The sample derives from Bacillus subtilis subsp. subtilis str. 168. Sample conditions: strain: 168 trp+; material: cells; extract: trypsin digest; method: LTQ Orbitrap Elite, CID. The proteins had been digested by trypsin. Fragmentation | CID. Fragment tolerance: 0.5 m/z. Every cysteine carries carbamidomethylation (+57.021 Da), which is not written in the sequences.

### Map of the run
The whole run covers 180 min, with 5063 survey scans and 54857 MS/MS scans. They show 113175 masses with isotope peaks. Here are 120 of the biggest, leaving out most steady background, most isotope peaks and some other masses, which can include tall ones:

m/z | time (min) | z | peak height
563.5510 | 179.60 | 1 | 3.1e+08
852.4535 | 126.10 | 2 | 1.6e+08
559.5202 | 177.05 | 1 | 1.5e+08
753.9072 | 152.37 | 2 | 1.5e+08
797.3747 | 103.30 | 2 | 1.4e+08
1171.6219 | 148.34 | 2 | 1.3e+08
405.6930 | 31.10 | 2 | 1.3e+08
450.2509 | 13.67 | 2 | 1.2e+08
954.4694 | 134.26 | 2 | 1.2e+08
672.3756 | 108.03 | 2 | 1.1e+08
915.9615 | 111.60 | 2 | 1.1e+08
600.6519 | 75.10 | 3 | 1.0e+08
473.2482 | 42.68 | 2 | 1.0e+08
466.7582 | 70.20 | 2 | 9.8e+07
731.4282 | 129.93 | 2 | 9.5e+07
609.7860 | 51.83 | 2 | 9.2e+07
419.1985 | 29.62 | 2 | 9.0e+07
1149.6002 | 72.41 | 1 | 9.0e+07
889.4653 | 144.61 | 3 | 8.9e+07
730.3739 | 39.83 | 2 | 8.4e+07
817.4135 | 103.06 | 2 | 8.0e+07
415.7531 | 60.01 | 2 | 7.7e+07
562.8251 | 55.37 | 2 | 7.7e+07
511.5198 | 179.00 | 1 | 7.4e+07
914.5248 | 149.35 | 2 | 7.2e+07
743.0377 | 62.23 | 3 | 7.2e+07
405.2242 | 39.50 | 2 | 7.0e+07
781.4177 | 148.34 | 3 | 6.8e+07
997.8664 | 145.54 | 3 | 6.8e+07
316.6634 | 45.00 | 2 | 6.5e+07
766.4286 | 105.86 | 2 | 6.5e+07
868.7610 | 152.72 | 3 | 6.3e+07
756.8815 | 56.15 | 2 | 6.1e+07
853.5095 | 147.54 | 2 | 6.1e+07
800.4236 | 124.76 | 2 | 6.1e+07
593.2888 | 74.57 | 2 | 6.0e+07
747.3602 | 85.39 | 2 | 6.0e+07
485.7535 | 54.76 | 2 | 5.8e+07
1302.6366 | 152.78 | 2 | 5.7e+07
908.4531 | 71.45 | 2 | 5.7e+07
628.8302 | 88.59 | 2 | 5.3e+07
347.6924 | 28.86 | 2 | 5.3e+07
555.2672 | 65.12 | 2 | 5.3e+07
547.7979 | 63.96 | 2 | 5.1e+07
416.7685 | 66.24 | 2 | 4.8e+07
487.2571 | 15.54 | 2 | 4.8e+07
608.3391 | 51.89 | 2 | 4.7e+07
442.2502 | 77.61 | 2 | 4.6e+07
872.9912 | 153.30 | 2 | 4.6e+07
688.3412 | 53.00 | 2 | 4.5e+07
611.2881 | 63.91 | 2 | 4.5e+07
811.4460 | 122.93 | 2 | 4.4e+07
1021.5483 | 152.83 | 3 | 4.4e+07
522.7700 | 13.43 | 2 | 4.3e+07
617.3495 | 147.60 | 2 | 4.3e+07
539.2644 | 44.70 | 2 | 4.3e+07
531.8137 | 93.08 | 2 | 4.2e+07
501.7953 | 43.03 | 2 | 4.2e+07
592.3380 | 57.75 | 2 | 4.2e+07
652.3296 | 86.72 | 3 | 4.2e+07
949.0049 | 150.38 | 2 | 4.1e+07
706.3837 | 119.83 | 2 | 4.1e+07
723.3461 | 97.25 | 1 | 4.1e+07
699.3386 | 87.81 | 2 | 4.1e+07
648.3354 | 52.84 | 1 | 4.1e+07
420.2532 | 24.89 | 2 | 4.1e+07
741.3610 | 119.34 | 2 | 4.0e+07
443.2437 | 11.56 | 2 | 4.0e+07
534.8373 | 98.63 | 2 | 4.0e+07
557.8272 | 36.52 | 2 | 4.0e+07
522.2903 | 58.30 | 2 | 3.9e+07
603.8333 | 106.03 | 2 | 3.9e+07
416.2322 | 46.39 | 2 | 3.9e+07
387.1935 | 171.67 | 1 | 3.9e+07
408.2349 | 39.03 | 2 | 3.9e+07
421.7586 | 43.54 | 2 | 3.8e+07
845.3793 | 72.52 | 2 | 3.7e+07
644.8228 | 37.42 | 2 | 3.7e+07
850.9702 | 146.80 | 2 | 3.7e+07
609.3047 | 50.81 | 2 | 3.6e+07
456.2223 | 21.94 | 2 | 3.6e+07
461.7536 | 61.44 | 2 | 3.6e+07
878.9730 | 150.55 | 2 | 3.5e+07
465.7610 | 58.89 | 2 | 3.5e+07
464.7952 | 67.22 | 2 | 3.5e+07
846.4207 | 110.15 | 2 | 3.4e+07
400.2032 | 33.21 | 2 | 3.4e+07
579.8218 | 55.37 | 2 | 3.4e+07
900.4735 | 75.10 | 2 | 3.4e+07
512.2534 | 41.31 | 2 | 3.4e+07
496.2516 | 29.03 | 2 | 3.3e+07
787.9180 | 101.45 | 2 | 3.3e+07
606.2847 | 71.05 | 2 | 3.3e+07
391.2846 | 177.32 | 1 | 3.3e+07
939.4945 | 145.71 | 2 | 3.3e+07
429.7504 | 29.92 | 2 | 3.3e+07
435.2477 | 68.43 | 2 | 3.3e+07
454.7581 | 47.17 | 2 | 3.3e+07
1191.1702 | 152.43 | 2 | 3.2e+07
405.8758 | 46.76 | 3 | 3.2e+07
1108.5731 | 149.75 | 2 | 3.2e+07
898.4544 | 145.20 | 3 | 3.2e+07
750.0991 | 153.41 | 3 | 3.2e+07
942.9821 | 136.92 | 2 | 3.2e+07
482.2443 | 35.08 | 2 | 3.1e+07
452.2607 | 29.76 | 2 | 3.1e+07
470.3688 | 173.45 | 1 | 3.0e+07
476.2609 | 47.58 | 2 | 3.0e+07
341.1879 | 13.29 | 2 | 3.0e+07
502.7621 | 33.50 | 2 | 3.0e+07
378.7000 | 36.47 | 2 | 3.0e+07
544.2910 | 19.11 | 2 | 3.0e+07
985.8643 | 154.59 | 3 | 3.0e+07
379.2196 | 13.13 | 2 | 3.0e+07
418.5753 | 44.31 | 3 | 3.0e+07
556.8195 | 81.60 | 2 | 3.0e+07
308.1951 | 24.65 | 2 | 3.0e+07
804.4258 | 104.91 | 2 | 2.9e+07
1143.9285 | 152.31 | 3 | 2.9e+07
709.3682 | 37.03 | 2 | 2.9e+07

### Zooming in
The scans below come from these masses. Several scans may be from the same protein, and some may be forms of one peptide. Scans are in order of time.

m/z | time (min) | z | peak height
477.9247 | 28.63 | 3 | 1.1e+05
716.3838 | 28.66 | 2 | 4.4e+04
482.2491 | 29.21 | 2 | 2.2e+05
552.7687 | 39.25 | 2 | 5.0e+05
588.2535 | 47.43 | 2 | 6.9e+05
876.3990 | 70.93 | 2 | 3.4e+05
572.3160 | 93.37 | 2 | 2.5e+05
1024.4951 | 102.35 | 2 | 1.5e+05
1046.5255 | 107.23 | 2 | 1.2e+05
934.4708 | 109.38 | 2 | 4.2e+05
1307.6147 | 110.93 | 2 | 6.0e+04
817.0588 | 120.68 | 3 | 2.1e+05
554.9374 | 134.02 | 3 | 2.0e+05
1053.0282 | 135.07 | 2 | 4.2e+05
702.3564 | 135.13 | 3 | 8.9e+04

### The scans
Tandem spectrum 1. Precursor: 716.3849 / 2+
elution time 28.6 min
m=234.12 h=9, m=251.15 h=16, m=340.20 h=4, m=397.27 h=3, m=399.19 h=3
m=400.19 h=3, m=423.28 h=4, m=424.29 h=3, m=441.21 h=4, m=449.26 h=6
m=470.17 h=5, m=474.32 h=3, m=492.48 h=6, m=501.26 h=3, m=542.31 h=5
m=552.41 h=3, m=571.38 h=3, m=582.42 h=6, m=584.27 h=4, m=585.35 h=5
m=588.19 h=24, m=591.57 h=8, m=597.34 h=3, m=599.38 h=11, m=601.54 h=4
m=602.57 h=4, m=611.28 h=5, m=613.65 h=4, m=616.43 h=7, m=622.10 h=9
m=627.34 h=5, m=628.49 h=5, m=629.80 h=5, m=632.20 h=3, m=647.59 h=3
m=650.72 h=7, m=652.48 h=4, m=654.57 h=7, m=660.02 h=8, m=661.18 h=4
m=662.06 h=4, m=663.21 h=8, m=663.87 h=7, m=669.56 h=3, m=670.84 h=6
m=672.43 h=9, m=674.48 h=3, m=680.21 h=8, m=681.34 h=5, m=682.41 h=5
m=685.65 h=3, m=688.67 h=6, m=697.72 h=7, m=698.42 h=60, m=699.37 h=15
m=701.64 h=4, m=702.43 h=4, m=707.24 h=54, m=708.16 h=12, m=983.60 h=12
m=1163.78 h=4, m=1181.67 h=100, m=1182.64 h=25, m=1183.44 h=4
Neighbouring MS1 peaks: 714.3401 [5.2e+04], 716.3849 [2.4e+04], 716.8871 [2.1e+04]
Candidate: LHPTPALGGSPQEK
How sure: very strong, 99%
Marked peaks: b2-17 234.12; b2 251.15; b4 449.26; y4 501.26; y5-17 571.38; y5 588.19; b6-18 599.38; y6-18 627.34; y13^2 660.02; precursor-18^2 707.24; y10 983.60; y12 1181.67; y12 isotope 1182.64

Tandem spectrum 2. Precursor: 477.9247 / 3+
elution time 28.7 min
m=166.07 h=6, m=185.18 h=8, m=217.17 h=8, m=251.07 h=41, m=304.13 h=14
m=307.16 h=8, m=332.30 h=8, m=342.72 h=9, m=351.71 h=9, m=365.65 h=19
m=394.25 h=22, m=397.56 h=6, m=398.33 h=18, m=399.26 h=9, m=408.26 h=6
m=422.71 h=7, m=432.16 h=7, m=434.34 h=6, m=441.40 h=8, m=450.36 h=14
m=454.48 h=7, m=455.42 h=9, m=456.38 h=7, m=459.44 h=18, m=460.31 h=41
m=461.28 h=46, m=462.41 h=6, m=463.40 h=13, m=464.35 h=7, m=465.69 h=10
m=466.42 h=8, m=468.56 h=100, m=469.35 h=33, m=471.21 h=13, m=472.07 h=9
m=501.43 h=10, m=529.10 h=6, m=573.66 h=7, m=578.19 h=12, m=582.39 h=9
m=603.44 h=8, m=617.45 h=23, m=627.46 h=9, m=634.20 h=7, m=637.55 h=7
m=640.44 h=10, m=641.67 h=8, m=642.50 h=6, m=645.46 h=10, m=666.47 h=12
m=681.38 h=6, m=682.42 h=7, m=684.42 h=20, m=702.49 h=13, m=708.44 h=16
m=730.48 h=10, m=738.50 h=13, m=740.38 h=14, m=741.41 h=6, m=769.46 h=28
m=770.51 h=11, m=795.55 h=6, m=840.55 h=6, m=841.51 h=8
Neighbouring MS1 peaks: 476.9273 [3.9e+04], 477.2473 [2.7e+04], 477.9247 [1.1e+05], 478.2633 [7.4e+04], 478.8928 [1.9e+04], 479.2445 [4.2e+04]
Candidate: LHPTPALGGSPQEK
How sure: strong, 90%
Marked peaks: b2 251.07; y7^2 351.71; b8^2 394.25; y8^2 408.26; b10^2 466.42; y4 501.43; b6 617.45; y6-18 627.46; y6 645.46; y7 702.49; b7 730.48

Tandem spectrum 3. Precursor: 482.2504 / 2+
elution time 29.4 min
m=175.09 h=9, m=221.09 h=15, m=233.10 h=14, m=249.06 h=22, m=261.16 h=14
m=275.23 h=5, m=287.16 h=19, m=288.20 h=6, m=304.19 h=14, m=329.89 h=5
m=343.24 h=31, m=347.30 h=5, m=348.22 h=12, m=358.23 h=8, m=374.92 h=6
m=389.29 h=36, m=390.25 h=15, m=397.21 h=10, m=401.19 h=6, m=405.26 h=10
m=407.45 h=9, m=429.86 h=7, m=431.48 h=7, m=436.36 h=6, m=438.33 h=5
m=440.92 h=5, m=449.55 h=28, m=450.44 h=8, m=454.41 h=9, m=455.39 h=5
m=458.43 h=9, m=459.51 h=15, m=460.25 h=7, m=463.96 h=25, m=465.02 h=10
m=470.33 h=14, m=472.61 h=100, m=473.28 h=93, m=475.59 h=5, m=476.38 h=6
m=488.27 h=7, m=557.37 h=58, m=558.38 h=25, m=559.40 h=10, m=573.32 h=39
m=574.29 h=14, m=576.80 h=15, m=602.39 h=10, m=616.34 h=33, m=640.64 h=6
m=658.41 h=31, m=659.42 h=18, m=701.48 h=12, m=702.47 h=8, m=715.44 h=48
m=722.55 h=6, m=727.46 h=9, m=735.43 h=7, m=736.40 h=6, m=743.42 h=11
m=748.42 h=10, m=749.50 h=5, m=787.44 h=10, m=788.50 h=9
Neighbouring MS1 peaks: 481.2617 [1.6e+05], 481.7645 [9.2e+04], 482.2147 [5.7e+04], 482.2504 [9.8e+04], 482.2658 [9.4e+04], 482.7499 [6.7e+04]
Candidate: TFVGASPER
How sure: strong, 95%
Marked peaks: y1 175.09; a2 221.09; b2 249.06; y2-17 287.16; y2 304.19; b3 348.22; y7^2 358.23; y3 401.19; b4 405.26; precursor-18^2 473.28; b5 476.38; y4 488.27; y6 616.34; y7 715.44

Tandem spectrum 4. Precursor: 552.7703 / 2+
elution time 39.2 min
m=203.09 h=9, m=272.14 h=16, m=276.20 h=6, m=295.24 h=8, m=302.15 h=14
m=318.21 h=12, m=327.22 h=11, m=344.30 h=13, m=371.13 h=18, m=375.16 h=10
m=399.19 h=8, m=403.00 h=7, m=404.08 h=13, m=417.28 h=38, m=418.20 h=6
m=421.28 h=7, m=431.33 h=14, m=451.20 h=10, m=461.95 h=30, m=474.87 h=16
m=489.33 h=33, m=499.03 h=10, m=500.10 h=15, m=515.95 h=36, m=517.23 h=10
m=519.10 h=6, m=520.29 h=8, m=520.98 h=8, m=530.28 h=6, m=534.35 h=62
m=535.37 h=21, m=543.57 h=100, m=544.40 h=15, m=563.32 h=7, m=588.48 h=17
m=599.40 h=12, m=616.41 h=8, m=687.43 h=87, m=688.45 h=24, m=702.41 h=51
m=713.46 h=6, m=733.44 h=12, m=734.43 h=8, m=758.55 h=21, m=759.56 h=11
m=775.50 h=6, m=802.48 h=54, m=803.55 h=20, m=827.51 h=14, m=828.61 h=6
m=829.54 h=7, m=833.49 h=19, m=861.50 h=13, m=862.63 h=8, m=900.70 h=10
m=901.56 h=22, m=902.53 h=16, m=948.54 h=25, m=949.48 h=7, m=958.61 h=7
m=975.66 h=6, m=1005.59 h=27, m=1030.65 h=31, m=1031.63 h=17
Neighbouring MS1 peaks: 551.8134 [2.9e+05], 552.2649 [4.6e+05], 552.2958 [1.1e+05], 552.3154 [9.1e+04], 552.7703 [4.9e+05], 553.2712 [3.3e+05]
Candidate: VGDMNVNVEK
How sure: very strong, 99%
Marked peaks: b3 272.14; y2 276.20; y3 or a4 375.16; y7^2 417.28; y8^2 474.87; y4 489.33; b5 517.23; precursor-18^2 543.57; y5 588.48; b6-17 599.40; b6 616.41; y6 702.41; b7-17 713.46; b8 829.54; y7 833.49; y8 948.54; y8 isotope 949.48; b9 958.61; y9 1005.59

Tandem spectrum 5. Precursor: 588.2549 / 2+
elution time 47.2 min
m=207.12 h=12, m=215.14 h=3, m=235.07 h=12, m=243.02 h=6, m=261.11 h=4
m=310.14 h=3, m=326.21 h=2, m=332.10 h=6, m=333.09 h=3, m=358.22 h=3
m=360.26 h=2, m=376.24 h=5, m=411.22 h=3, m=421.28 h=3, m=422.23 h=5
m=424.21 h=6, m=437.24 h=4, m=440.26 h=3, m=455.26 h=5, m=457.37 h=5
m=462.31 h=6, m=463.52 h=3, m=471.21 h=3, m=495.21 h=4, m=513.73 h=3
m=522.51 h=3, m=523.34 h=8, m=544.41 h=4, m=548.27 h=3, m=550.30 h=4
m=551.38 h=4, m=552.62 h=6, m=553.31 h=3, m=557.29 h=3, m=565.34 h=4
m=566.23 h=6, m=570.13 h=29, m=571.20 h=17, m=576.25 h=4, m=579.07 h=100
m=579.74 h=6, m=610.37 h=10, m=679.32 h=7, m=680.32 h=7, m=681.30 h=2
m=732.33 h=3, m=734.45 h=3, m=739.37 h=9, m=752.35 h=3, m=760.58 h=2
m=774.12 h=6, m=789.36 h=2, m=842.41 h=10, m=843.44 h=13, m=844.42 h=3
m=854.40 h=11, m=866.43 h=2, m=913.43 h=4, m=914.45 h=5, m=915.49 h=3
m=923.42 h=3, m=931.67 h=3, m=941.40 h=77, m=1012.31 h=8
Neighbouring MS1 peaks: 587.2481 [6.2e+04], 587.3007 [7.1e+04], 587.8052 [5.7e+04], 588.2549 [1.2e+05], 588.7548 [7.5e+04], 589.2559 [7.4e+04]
Candidate: YASDEWNYK
How sure: very strong, 99%
Marked peaks: a2 207.12; b2 235.07; y2 310.14; y3 424.21; b4 437.24; b5-18 548.27; b5 566.23; precursor-18^2 579.07; y4 610.37; y5 739.37; b6 752.35; y6 854.40; b7 866.43; y7-18 923.42; y7 941.40

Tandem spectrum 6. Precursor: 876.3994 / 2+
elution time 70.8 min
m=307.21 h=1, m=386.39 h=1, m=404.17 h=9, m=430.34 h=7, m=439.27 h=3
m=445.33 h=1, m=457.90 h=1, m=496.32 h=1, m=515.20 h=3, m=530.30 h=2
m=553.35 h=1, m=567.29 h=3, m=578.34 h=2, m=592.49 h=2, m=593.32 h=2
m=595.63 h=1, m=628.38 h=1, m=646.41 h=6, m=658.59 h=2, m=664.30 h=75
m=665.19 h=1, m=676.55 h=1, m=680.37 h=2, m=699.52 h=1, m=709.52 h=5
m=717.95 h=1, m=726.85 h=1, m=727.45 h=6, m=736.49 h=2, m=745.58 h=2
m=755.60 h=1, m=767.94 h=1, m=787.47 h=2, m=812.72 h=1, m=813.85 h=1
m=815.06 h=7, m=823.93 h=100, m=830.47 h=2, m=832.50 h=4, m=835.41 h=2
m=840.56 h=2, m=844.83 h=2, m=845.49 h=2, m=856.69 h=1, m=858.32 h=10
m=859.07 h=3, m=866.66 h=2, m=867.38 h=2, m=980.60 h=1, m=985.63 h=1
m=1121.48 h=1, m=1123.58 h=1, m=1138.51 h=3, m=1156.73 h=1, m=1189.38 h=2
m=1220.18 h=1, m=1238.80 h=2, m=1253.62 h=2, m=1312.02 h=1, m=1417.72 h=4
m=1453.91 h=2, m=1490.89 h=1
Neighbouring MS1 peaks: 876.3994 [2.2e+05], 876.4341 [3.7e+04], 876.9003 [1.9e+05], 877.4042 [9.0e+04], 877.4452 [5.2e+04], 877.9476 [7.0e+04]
Candidate: none found

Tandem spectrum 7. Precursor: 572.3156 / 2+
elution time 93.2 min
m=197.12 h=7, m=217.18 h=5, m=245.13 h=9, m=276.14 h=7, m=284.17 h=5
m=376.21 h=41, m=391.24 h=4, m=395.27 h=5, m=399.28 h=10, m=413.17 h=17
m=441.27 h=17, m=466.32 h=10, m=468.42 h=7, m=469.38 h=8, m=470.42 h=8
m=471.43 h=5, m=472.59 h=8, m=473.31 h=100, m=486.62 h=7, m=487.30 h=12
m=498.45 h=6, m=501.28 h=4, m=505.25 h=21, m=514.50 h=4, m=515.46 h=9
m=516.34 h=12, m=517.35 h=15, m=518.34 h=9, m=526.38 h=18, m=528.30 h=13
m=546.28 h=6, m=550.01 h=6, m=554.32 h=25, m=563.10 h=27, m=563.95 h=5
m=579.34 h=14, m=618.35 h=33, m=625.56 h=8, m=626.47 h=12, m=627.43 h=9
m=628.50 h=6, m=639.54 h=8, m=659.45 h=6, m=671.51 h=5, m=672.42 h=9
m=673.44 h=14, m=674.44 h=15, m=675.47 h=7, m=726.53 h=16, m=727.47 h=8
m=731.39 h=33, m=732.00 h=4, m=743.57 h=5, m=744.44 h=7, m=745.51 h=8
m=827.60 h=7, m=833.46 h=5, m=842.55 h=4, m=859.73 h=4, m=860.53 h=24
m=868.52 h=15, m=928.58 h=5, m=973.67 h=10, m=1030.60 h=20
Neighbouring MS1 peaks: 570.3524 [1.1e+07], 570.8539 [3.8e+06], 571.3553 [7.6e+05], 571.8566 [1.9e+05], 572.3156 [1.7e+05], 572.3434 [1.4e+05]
Candidate: IGLELLNDEK
How sure: very strong, 99%
Marked peaks: y2 276.14; b3 284.17; y3 391.24; b4-18 395.27; b4 413.17; y4-18 or y8^2 487.30; a5 498.45; y4 505.25; b5 526.38; y5 618.35; b6 639.54; y6 731.39; y7-18 842.55; y7 860.53; b8 868.52; y8 973.67; y9 1030.60

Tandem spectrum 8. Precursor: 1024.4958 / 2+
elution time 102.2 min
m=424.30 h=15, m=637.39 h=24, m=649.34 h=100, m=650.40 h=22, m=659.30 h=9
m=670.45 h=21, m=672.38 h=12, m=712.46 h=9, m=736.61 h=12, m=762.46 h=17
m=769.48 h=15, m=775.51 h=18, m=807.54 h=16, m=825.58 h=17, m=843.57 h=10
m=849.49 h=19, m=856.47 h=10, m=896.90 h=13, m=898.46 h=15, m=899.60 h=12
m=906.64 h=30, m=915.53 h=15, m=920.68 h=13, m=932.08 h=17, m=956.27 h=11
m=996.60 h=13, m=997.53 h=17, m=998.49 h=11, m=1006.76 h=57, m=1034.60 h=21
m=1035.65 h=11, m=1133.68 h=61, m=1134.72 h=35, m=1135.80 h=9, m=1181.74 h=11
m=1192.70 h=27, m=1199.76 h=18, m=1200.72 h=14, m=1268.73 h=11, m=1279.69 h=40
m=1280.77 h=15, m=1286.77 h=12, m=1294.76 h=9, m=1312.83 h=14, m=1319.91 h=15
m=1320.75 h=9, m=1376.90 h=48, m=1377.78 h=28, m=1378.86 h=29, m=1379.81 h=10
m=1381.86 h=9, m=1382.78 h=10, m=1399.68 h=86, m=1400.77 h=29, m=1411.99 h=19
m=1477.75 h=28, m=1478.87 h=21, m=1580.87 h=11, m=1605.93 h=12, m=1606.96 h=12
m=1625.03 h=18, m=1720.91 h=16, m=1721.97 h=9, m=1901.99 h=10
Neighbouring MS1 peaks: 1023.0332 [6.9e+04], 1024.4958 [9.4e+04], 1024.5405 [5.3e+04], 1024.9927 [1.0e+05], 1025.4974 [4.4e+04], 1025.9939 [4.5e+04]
Candidate: NAAADQTGWVQMTDEAIVK
How sure: very strong, 99%
Marked peaks: b7 672.38; b8-17 712.46; y7 775.51; b9-17 898.46; y8 906.64; b9 915.53; y17^2 932.08; b10-18 996.60; b10-17 997.53; b10-17 isotope 998.49; y9 1034.60; y9 isotope 1035.65; y10 1133.68; y10 isotope 1134.72; y12 1376.90; y12 isotope 1377.78; y13 1477.75; y13 isotope 1478.87; y14 1605.93; y14 isotope 1606.96; y15 1720.91; y15 isotope 1721.97; b18 1901.99

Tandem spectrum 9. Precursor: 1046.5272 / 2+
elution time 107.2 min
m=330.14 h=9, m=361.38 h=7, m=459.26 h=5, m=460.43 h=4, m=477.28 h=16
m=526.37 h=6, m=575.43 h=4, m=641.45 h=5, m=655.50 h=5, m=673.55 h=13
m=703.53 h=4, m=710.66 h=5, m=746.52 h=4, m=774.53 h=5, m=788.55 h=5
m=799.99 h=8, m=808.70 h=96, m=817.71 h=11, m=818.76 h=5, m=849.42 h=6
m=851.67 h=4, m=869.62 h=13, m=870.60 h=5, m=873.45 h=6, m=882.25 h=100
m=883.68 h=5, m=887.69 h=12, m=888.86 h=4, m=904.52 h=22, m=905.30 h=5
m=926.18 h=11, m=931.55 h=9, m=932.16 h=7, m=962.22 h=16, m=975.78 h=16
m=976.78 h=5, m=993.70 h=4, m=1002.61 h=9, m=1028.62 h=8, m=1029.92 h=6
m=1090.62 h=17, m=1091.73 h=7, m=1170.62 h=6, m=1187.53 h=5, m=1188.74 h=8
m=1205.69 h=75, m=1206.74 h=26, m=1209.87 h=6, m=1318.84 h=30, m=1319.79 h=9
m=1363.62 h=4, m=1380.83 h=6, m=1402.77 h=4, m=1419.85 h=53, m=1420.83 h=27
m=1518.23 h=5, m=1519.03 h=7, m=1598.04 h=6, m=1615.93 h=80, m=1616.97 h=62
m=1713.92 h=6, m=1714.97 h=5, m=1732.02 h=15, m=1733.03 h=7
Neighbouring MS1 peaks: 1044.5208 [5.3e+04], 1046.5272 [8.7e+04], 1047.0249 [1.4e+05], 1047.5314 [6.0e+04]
Candidate: TEVFPVTIDDASNQDVTIK
How sure: very strong, 99%
Marked peaks: b3 330.14; y3 361.38; b4-18 459.26; b4 477.28; y5 575.43; b6-18 655.50; b6 673.55; y6 703.53; y13^2 710.66; a7 746.52; b7 774.53; y15^2 808.70; y7 817.71; y7 isotope 818.76; b8-18 869.62; b8-18 isotope 870.60; y16^2 882.25; b8 887.69; b8 isotope 888.86; y8 904.52; y17^2 931.55; y9 975.78; y9 isotope 976.78; b9 1002.61; y10 1090.62; y10 isotope 1091.73; b11-18 1170.62; y11 1205.69; y11 isotope 1206.74; y12 1318.84; y12 isotope 1319.79; y13-17 1402.77; y13 1419.85; y13 isotope 1420.83; y14 1519.03; y15-18 1598.04; y15 1615.93; y15 isotope 1616.97; b16-18 1713.92; b16 1732.02; b16 isotope 1733.03

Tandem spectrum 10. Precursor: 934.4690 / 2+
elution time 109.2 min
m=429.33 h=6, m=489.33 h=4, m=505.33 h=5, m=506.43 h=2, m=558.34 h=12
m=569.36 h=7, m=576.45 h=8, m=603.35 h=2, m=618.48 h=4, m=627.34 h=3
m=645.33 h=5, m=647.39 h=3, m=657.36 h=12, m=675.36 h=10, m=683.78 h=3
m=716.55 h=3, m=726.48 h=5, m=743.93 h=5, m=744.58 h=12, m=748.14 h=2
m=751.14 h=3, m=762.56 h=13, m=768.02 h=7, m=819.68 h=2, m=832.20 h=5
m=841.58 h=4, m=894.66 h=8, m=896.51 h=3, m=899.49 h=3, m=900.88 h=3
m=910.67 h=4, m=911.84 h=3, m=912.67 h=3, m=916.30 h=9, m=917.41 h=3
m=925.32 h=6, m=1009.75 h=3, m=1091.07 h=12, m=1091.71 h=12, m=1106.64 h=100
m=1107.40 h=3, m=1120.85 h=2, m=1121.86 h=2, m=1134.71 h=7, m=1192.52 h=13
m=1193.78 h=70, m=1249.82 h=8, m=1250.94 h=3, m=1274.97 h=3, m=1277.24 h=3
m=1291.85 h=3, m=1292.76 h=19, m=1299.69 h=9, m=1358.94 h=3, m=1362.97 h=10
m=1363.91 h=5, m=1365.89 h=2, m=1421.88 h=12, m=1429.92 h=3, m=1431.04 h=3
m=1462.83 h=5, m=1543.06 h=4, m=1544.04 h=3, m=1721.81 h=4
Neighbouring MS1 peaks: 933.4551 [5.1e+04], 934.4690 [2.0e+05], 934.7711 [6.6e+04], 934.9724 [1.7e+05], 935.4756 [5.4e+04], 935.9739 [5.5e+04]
Candidate: SVFIEVSPDPDIYTTGK
How sure: very strong, 99%
Marked peaks: b4-18 429.33; y9^2 505.33; b5-18 558.34; y5 569.36; b5 576.45; b6-18 657.36; b6 675.36; b7-18 744.58; b7 762.56; y14^2 768.02; y8 894.66; y10 1106.64; y11 1193.78; y12 1292.76; b12 1299.69; y13 1421.88; b13 1462.83; b16 1721.81

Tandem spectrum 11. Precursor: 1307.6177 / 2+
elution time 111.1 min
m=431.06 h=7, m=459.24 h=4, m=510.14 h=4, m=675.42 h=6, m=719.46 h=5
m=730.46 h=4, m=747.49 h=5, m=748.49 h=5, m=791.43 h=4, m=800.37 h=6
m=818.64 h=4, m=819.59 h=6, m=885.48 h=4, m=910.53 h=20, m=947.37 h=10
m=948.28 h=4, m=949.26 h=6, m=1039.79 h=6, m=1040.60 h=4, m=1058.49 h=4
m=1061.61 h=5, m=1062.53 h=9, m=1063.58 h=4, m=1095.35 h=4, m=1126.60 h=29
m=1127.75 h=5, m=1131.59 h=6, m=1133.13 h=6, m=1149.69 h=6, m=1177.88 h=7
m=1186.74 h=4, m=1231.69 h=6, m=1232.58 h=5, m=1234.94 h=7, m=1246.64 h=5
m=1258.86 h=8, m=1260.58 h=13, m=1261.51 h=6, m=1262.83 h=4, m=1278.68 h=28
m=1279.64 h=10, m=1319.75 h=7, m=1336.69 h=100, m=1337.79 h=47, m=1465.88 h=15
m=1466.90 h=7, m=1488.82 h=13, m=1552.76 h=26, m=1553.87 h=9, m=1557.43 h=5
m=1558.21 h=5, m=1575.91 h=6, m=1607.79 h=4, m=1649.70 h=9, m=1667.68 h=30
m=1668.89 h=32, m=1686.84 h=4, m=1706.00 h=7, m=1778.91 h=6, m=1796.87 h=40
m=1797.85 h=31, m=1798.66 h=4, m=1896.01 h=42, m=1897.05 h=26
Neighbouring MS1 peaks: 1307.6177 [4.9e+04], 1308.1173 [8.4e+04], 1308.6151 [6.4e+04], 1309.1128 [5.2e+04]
Candidate: LFAGCGIVEDSEPISEYEETQIK
How sure: very strong, 99%
Marked peaks: b7 719.46; y6-17 730.46; y6 747.49; b8-18 800.37; y7 910.53; b9 947.37; b9 isotope 948.28; b10 1062.53; b10 isotope 1063.58; y9 1126.60; y9 isotope 1127.75; b11-18 1131.59; b11 1149.69; b12-18 1260.58; b12-18 isotope 1261.51; b12 1278.68; b12 isotope 1279.64; y11-17 1319.75; y11 1336.69; y11 isotope 1337.79; y12 1465.88; y12 isotope 1466.90; b14 1488.82; y13 1552.76; y13 isotope 1553.87; b15 1575.91; y14 1667.68; b16-18 1686.84; y15-18 1778.91; y15 1796.87; y15 isotope 1797.85; y16 1896.01; y16 isotope 1897.05

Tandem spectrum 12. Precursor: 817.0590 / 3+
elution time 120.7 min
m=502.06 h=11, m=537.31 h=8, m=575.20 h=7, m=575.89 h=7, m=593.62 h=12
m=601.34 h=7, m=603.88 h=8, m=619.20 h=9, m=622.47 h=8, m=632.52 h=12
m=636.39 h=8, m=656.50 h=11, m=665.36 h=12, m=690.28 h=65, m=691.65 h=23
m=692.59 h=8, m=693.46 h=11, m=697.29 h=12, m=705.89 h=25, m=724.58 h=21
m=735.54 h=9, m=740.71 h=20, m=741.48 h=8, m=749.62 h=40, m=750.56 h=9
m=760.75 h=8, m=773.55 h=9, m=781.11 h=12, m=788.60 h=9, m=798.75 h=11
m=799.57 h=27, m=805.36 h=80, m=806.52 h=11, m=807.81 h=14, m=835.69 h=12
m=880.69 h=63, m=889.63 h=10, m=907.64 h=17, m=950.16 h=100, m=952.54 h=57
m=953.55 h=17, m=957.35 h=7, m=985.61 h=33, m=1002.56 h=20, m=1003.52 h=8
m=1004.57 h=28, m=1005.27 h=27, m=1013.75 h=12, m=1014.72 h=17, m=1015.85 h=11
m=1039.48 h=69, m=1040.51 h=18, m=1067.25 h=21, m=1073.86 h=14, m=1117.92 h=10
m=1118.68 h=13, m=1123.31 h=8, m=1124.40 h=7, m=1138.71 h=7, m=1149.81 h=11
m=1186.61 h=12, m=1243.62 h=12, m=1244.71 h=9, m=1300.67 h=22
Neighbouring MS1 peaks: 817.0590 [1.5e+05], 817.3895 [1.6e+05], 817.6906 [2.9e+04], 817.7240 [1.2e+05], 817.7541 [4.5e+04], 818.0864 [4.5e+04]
Candidate: LQHSAVGPVLFGGFSFDPCEER
How sure: very strong, 99%
Marked peaks: b10^2 502.06; b5 537.31; b12^2 603.88; y10^2 622.47; b13^2 632.52; b6 636.39; y5 690.28; b7 693.46; b14^2 705.89; y12^2 724.58; b15^2 749.62; y13^2 781.11; y6 805.36; y6 isotope 806.52; b17^2 880.69; b9 889.63; y16^2 907.64; y7 952.54; y7 isotope 953.55; y17^2 957.35; b10-17 985.61; b10 1002.56; b10 isotope 1003.52; y8 1039.48; y8 isotope 1040.51; b20^2 1073.86; b11 1149.81; y9 1186.61; y10 1243.62; y10 isotope 1244.71; y11 1300.67

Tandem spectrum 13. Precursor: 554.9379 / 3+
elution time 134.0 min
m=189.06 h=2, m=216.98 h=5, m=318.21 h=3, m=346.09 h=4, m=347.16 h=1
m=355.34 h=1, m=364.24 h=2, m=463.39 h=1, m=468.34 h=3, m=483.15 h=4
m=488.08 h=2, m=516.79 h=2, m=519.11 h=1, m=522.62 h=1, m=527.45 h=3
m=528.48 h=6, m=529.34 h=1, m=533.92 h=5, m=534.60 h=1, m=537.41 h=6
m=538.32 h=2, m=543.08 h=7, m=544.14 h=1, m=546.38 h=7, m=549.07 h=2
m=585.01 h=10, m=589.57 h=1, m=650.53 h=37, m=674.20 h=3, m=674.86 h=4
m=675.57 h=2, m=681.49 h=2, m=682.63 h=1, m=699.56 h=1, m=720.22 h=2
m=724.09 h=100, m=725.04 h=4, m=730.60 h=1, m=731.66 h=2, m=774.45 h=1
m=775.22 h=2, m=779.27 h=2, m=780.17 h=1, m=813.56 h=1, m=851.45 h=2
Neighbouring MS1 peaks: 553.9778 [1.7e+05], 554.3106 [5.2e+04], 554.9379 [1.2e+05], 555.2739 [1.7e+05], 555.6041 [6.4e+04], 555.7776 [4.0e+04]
Candidate: DTFMNEMLNVIHAK
How sure: very strong, 99%
Marked peaks: a2 189.06; b2 216.98; b3-18 346.09; y4 468.34; y10^2 585.01; y11^2 650.53; y6 681.49; y6 isotope 682.63; b6-18 720.22; y12^2 724.09

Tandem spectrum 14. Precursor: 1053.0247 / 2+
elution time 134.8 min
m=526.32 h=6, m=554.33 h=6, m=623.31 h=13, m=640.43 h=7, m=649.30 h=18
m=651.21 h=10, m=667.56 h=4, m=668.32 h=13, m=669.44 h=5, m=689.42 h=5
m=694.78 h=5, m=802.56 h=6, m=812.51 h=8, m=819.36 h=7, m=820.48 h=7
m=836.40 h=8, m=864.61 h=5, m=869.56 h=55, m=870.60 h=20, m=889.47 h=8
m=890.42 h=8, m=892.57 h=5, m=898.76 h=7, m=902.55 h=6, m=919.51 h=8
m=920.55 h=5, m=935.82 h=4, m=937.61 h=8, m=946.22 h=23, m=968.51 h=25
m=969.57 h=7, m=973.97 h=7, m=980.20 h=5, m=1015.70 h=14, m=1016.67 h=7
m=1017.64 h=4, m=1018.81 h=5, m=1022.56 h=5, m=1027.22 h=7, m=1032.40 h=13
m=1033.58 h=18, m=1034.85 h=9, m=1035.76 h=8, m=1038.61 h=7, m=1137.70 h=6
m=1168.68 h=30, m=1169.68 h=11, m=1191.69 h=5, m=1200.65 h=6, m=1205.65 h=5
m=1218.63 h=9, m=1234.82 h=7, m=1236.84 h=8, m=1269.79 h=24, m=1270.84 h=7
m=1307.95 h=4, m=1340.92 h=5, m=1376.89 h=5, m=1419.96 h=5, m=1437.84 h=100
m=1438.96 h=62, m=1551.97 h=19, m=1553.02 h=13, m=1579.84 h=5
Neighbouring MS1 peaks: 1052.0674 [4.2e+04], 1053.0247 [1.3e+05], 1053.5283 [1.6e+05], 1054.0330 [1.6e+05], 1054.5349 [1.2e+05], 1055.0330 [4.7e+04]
Candidate: FYGWNPATLSVGYFQNIK
How sure: very strong, 99%
Marked peaks: a4 526.32; b4 554.33; a5 640.43; y5 649.30; b5-17 651.21; b5 668.32; b5 isotope 669.44; y6 812.51; b7-17 819.36; b7 836.40; y7 869.56; y7 isotope 870.60; b8-18 919.51; b8 937.61; y8 968.51; y8 isotope 969.57; a9 1022.56; b9-17 1033.58; y9-17 1038.61; b10 1137.70; y10 1168.68; y10 isotope 1169.68; b11-18 1218.63; y11 1269.79; y11 isotope 1270.84; y12 1340.92; y13 1437.84; y13 isotope 1438.96; y14 1551.97; y14 isotope 1553.02

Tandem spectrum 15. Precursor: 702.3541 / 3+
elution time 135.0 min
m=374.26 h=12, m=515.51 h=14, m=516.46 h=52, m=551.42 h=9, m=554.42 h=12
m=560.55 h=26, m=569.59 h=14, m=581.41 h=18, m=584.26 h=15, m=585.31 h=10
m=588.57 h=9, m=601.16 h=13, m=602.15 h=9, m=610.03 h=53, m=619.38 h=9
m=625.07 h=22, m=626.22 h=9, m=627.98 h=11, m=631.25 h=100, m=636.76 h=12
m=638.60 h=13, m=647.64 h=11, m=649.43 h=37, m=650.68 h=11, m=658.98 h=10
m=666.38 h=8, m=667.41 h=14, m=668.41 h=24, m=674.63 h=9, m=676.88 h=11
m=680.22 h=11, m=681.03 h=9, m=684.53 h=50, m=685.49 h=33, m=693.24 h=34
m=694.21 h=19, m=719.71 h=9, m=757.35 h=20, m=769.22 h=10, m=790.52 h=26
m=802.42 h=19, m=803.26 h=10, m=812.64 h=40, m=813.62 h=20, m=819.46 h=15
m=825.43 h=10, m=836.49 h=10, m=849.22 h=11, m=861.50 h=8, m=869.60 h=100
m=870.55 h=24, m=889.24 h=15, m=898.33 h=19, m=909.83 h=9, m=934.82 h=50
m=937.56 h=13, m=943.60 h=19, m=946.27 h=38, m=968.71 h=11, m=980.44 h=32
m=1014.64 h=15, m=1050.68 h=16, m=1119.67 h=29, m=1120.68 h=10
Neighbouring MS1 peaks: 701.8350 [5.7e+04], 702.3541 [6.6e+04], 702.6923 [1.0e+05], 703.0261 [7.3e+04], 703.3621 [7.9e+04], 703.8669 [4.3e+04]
Same neutral mass as scan 14, at another charge and at about the same time. Recurring here: scan 14's b4, b5, b7, b8, y5, y6, y7 and y8.
Candidate: FYGWNPATLSVGYFQNIK
How sure: very strong, 99%
Marked peaks: y3 374.26; b4 554.42; b10^2 569.59; b11-18^2 610.03; b12^2 647.64; y5 649.43; b5 668.41; y13^2 719.71; b14^2 802.42; y6 812.64; y6 isotope 813.62; b7-17 819.46; b7 836.49; y7 869.60; y7 isotope 870.55; y16^2 898.33; b8 937.56; y8 968.71; b17^2 980.44; b9 1050.68

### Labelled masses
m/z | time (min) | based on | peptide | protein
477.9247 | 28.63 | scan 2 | LHPTPALGGSPQEK | menF
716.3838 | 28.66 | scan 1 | LHPTPALGGSPQEK | menF
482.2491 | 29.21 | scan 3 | TFVGASPER | menF
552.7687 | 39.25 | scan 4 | VGDMNVNVEK | yvrC
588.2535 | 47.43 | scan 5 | YASDEWNYK | lipM
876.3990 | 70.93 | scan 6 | not assigned | -
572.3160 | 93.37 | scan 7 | IGLELLNDEK | menF
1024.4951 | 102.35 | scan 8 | NAAADQTGWVQMTDEAIVK | yvrC
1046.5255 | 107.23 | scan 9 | TEVFPVTIDDASNQDVTIK | yvrC
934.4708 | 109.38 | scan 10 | SVFIEVSPDPDIYTTGK | yvrC
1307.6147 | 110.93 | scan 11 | LFAGCGIVEDSEPISEYEETQIK | menF
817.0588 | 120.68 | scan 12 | LQHSAVGPVLFGGFSFDPCEER | menF
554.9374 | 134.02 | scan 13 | DTFMNEMLNVIHAK | yvrC
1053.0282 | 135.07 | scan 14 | FYGWNPATLSVGYFQNIK | lipM
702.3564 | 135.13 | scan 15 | FYGWNPATLSVGYFQNIK | lipM

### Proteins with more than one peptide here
- Scans 1, 2, 3, 7, 11 and 12: 5 peptides of Isochorismate synthase MenF (menF, P23973). These scans cover residues 109-130, 268-276, 306-315, 376-389 and 436-458 of its 471 residues.
- Scans 4, 8, 9, 10 and 13: 5 peptides of Uncharacterized ABC transporter substrate-binding lipoprotein YvrC (yvrC, O34805). These scans cover residues 36-54, 99-108 and 198-247 of its 314 residues.
- Scans 5, 14 and 15: 2 peptides of Octanoyltransferase LipM (lipM, P54511). These scans cover residues 41-58 and 269-277 of its 278 residues.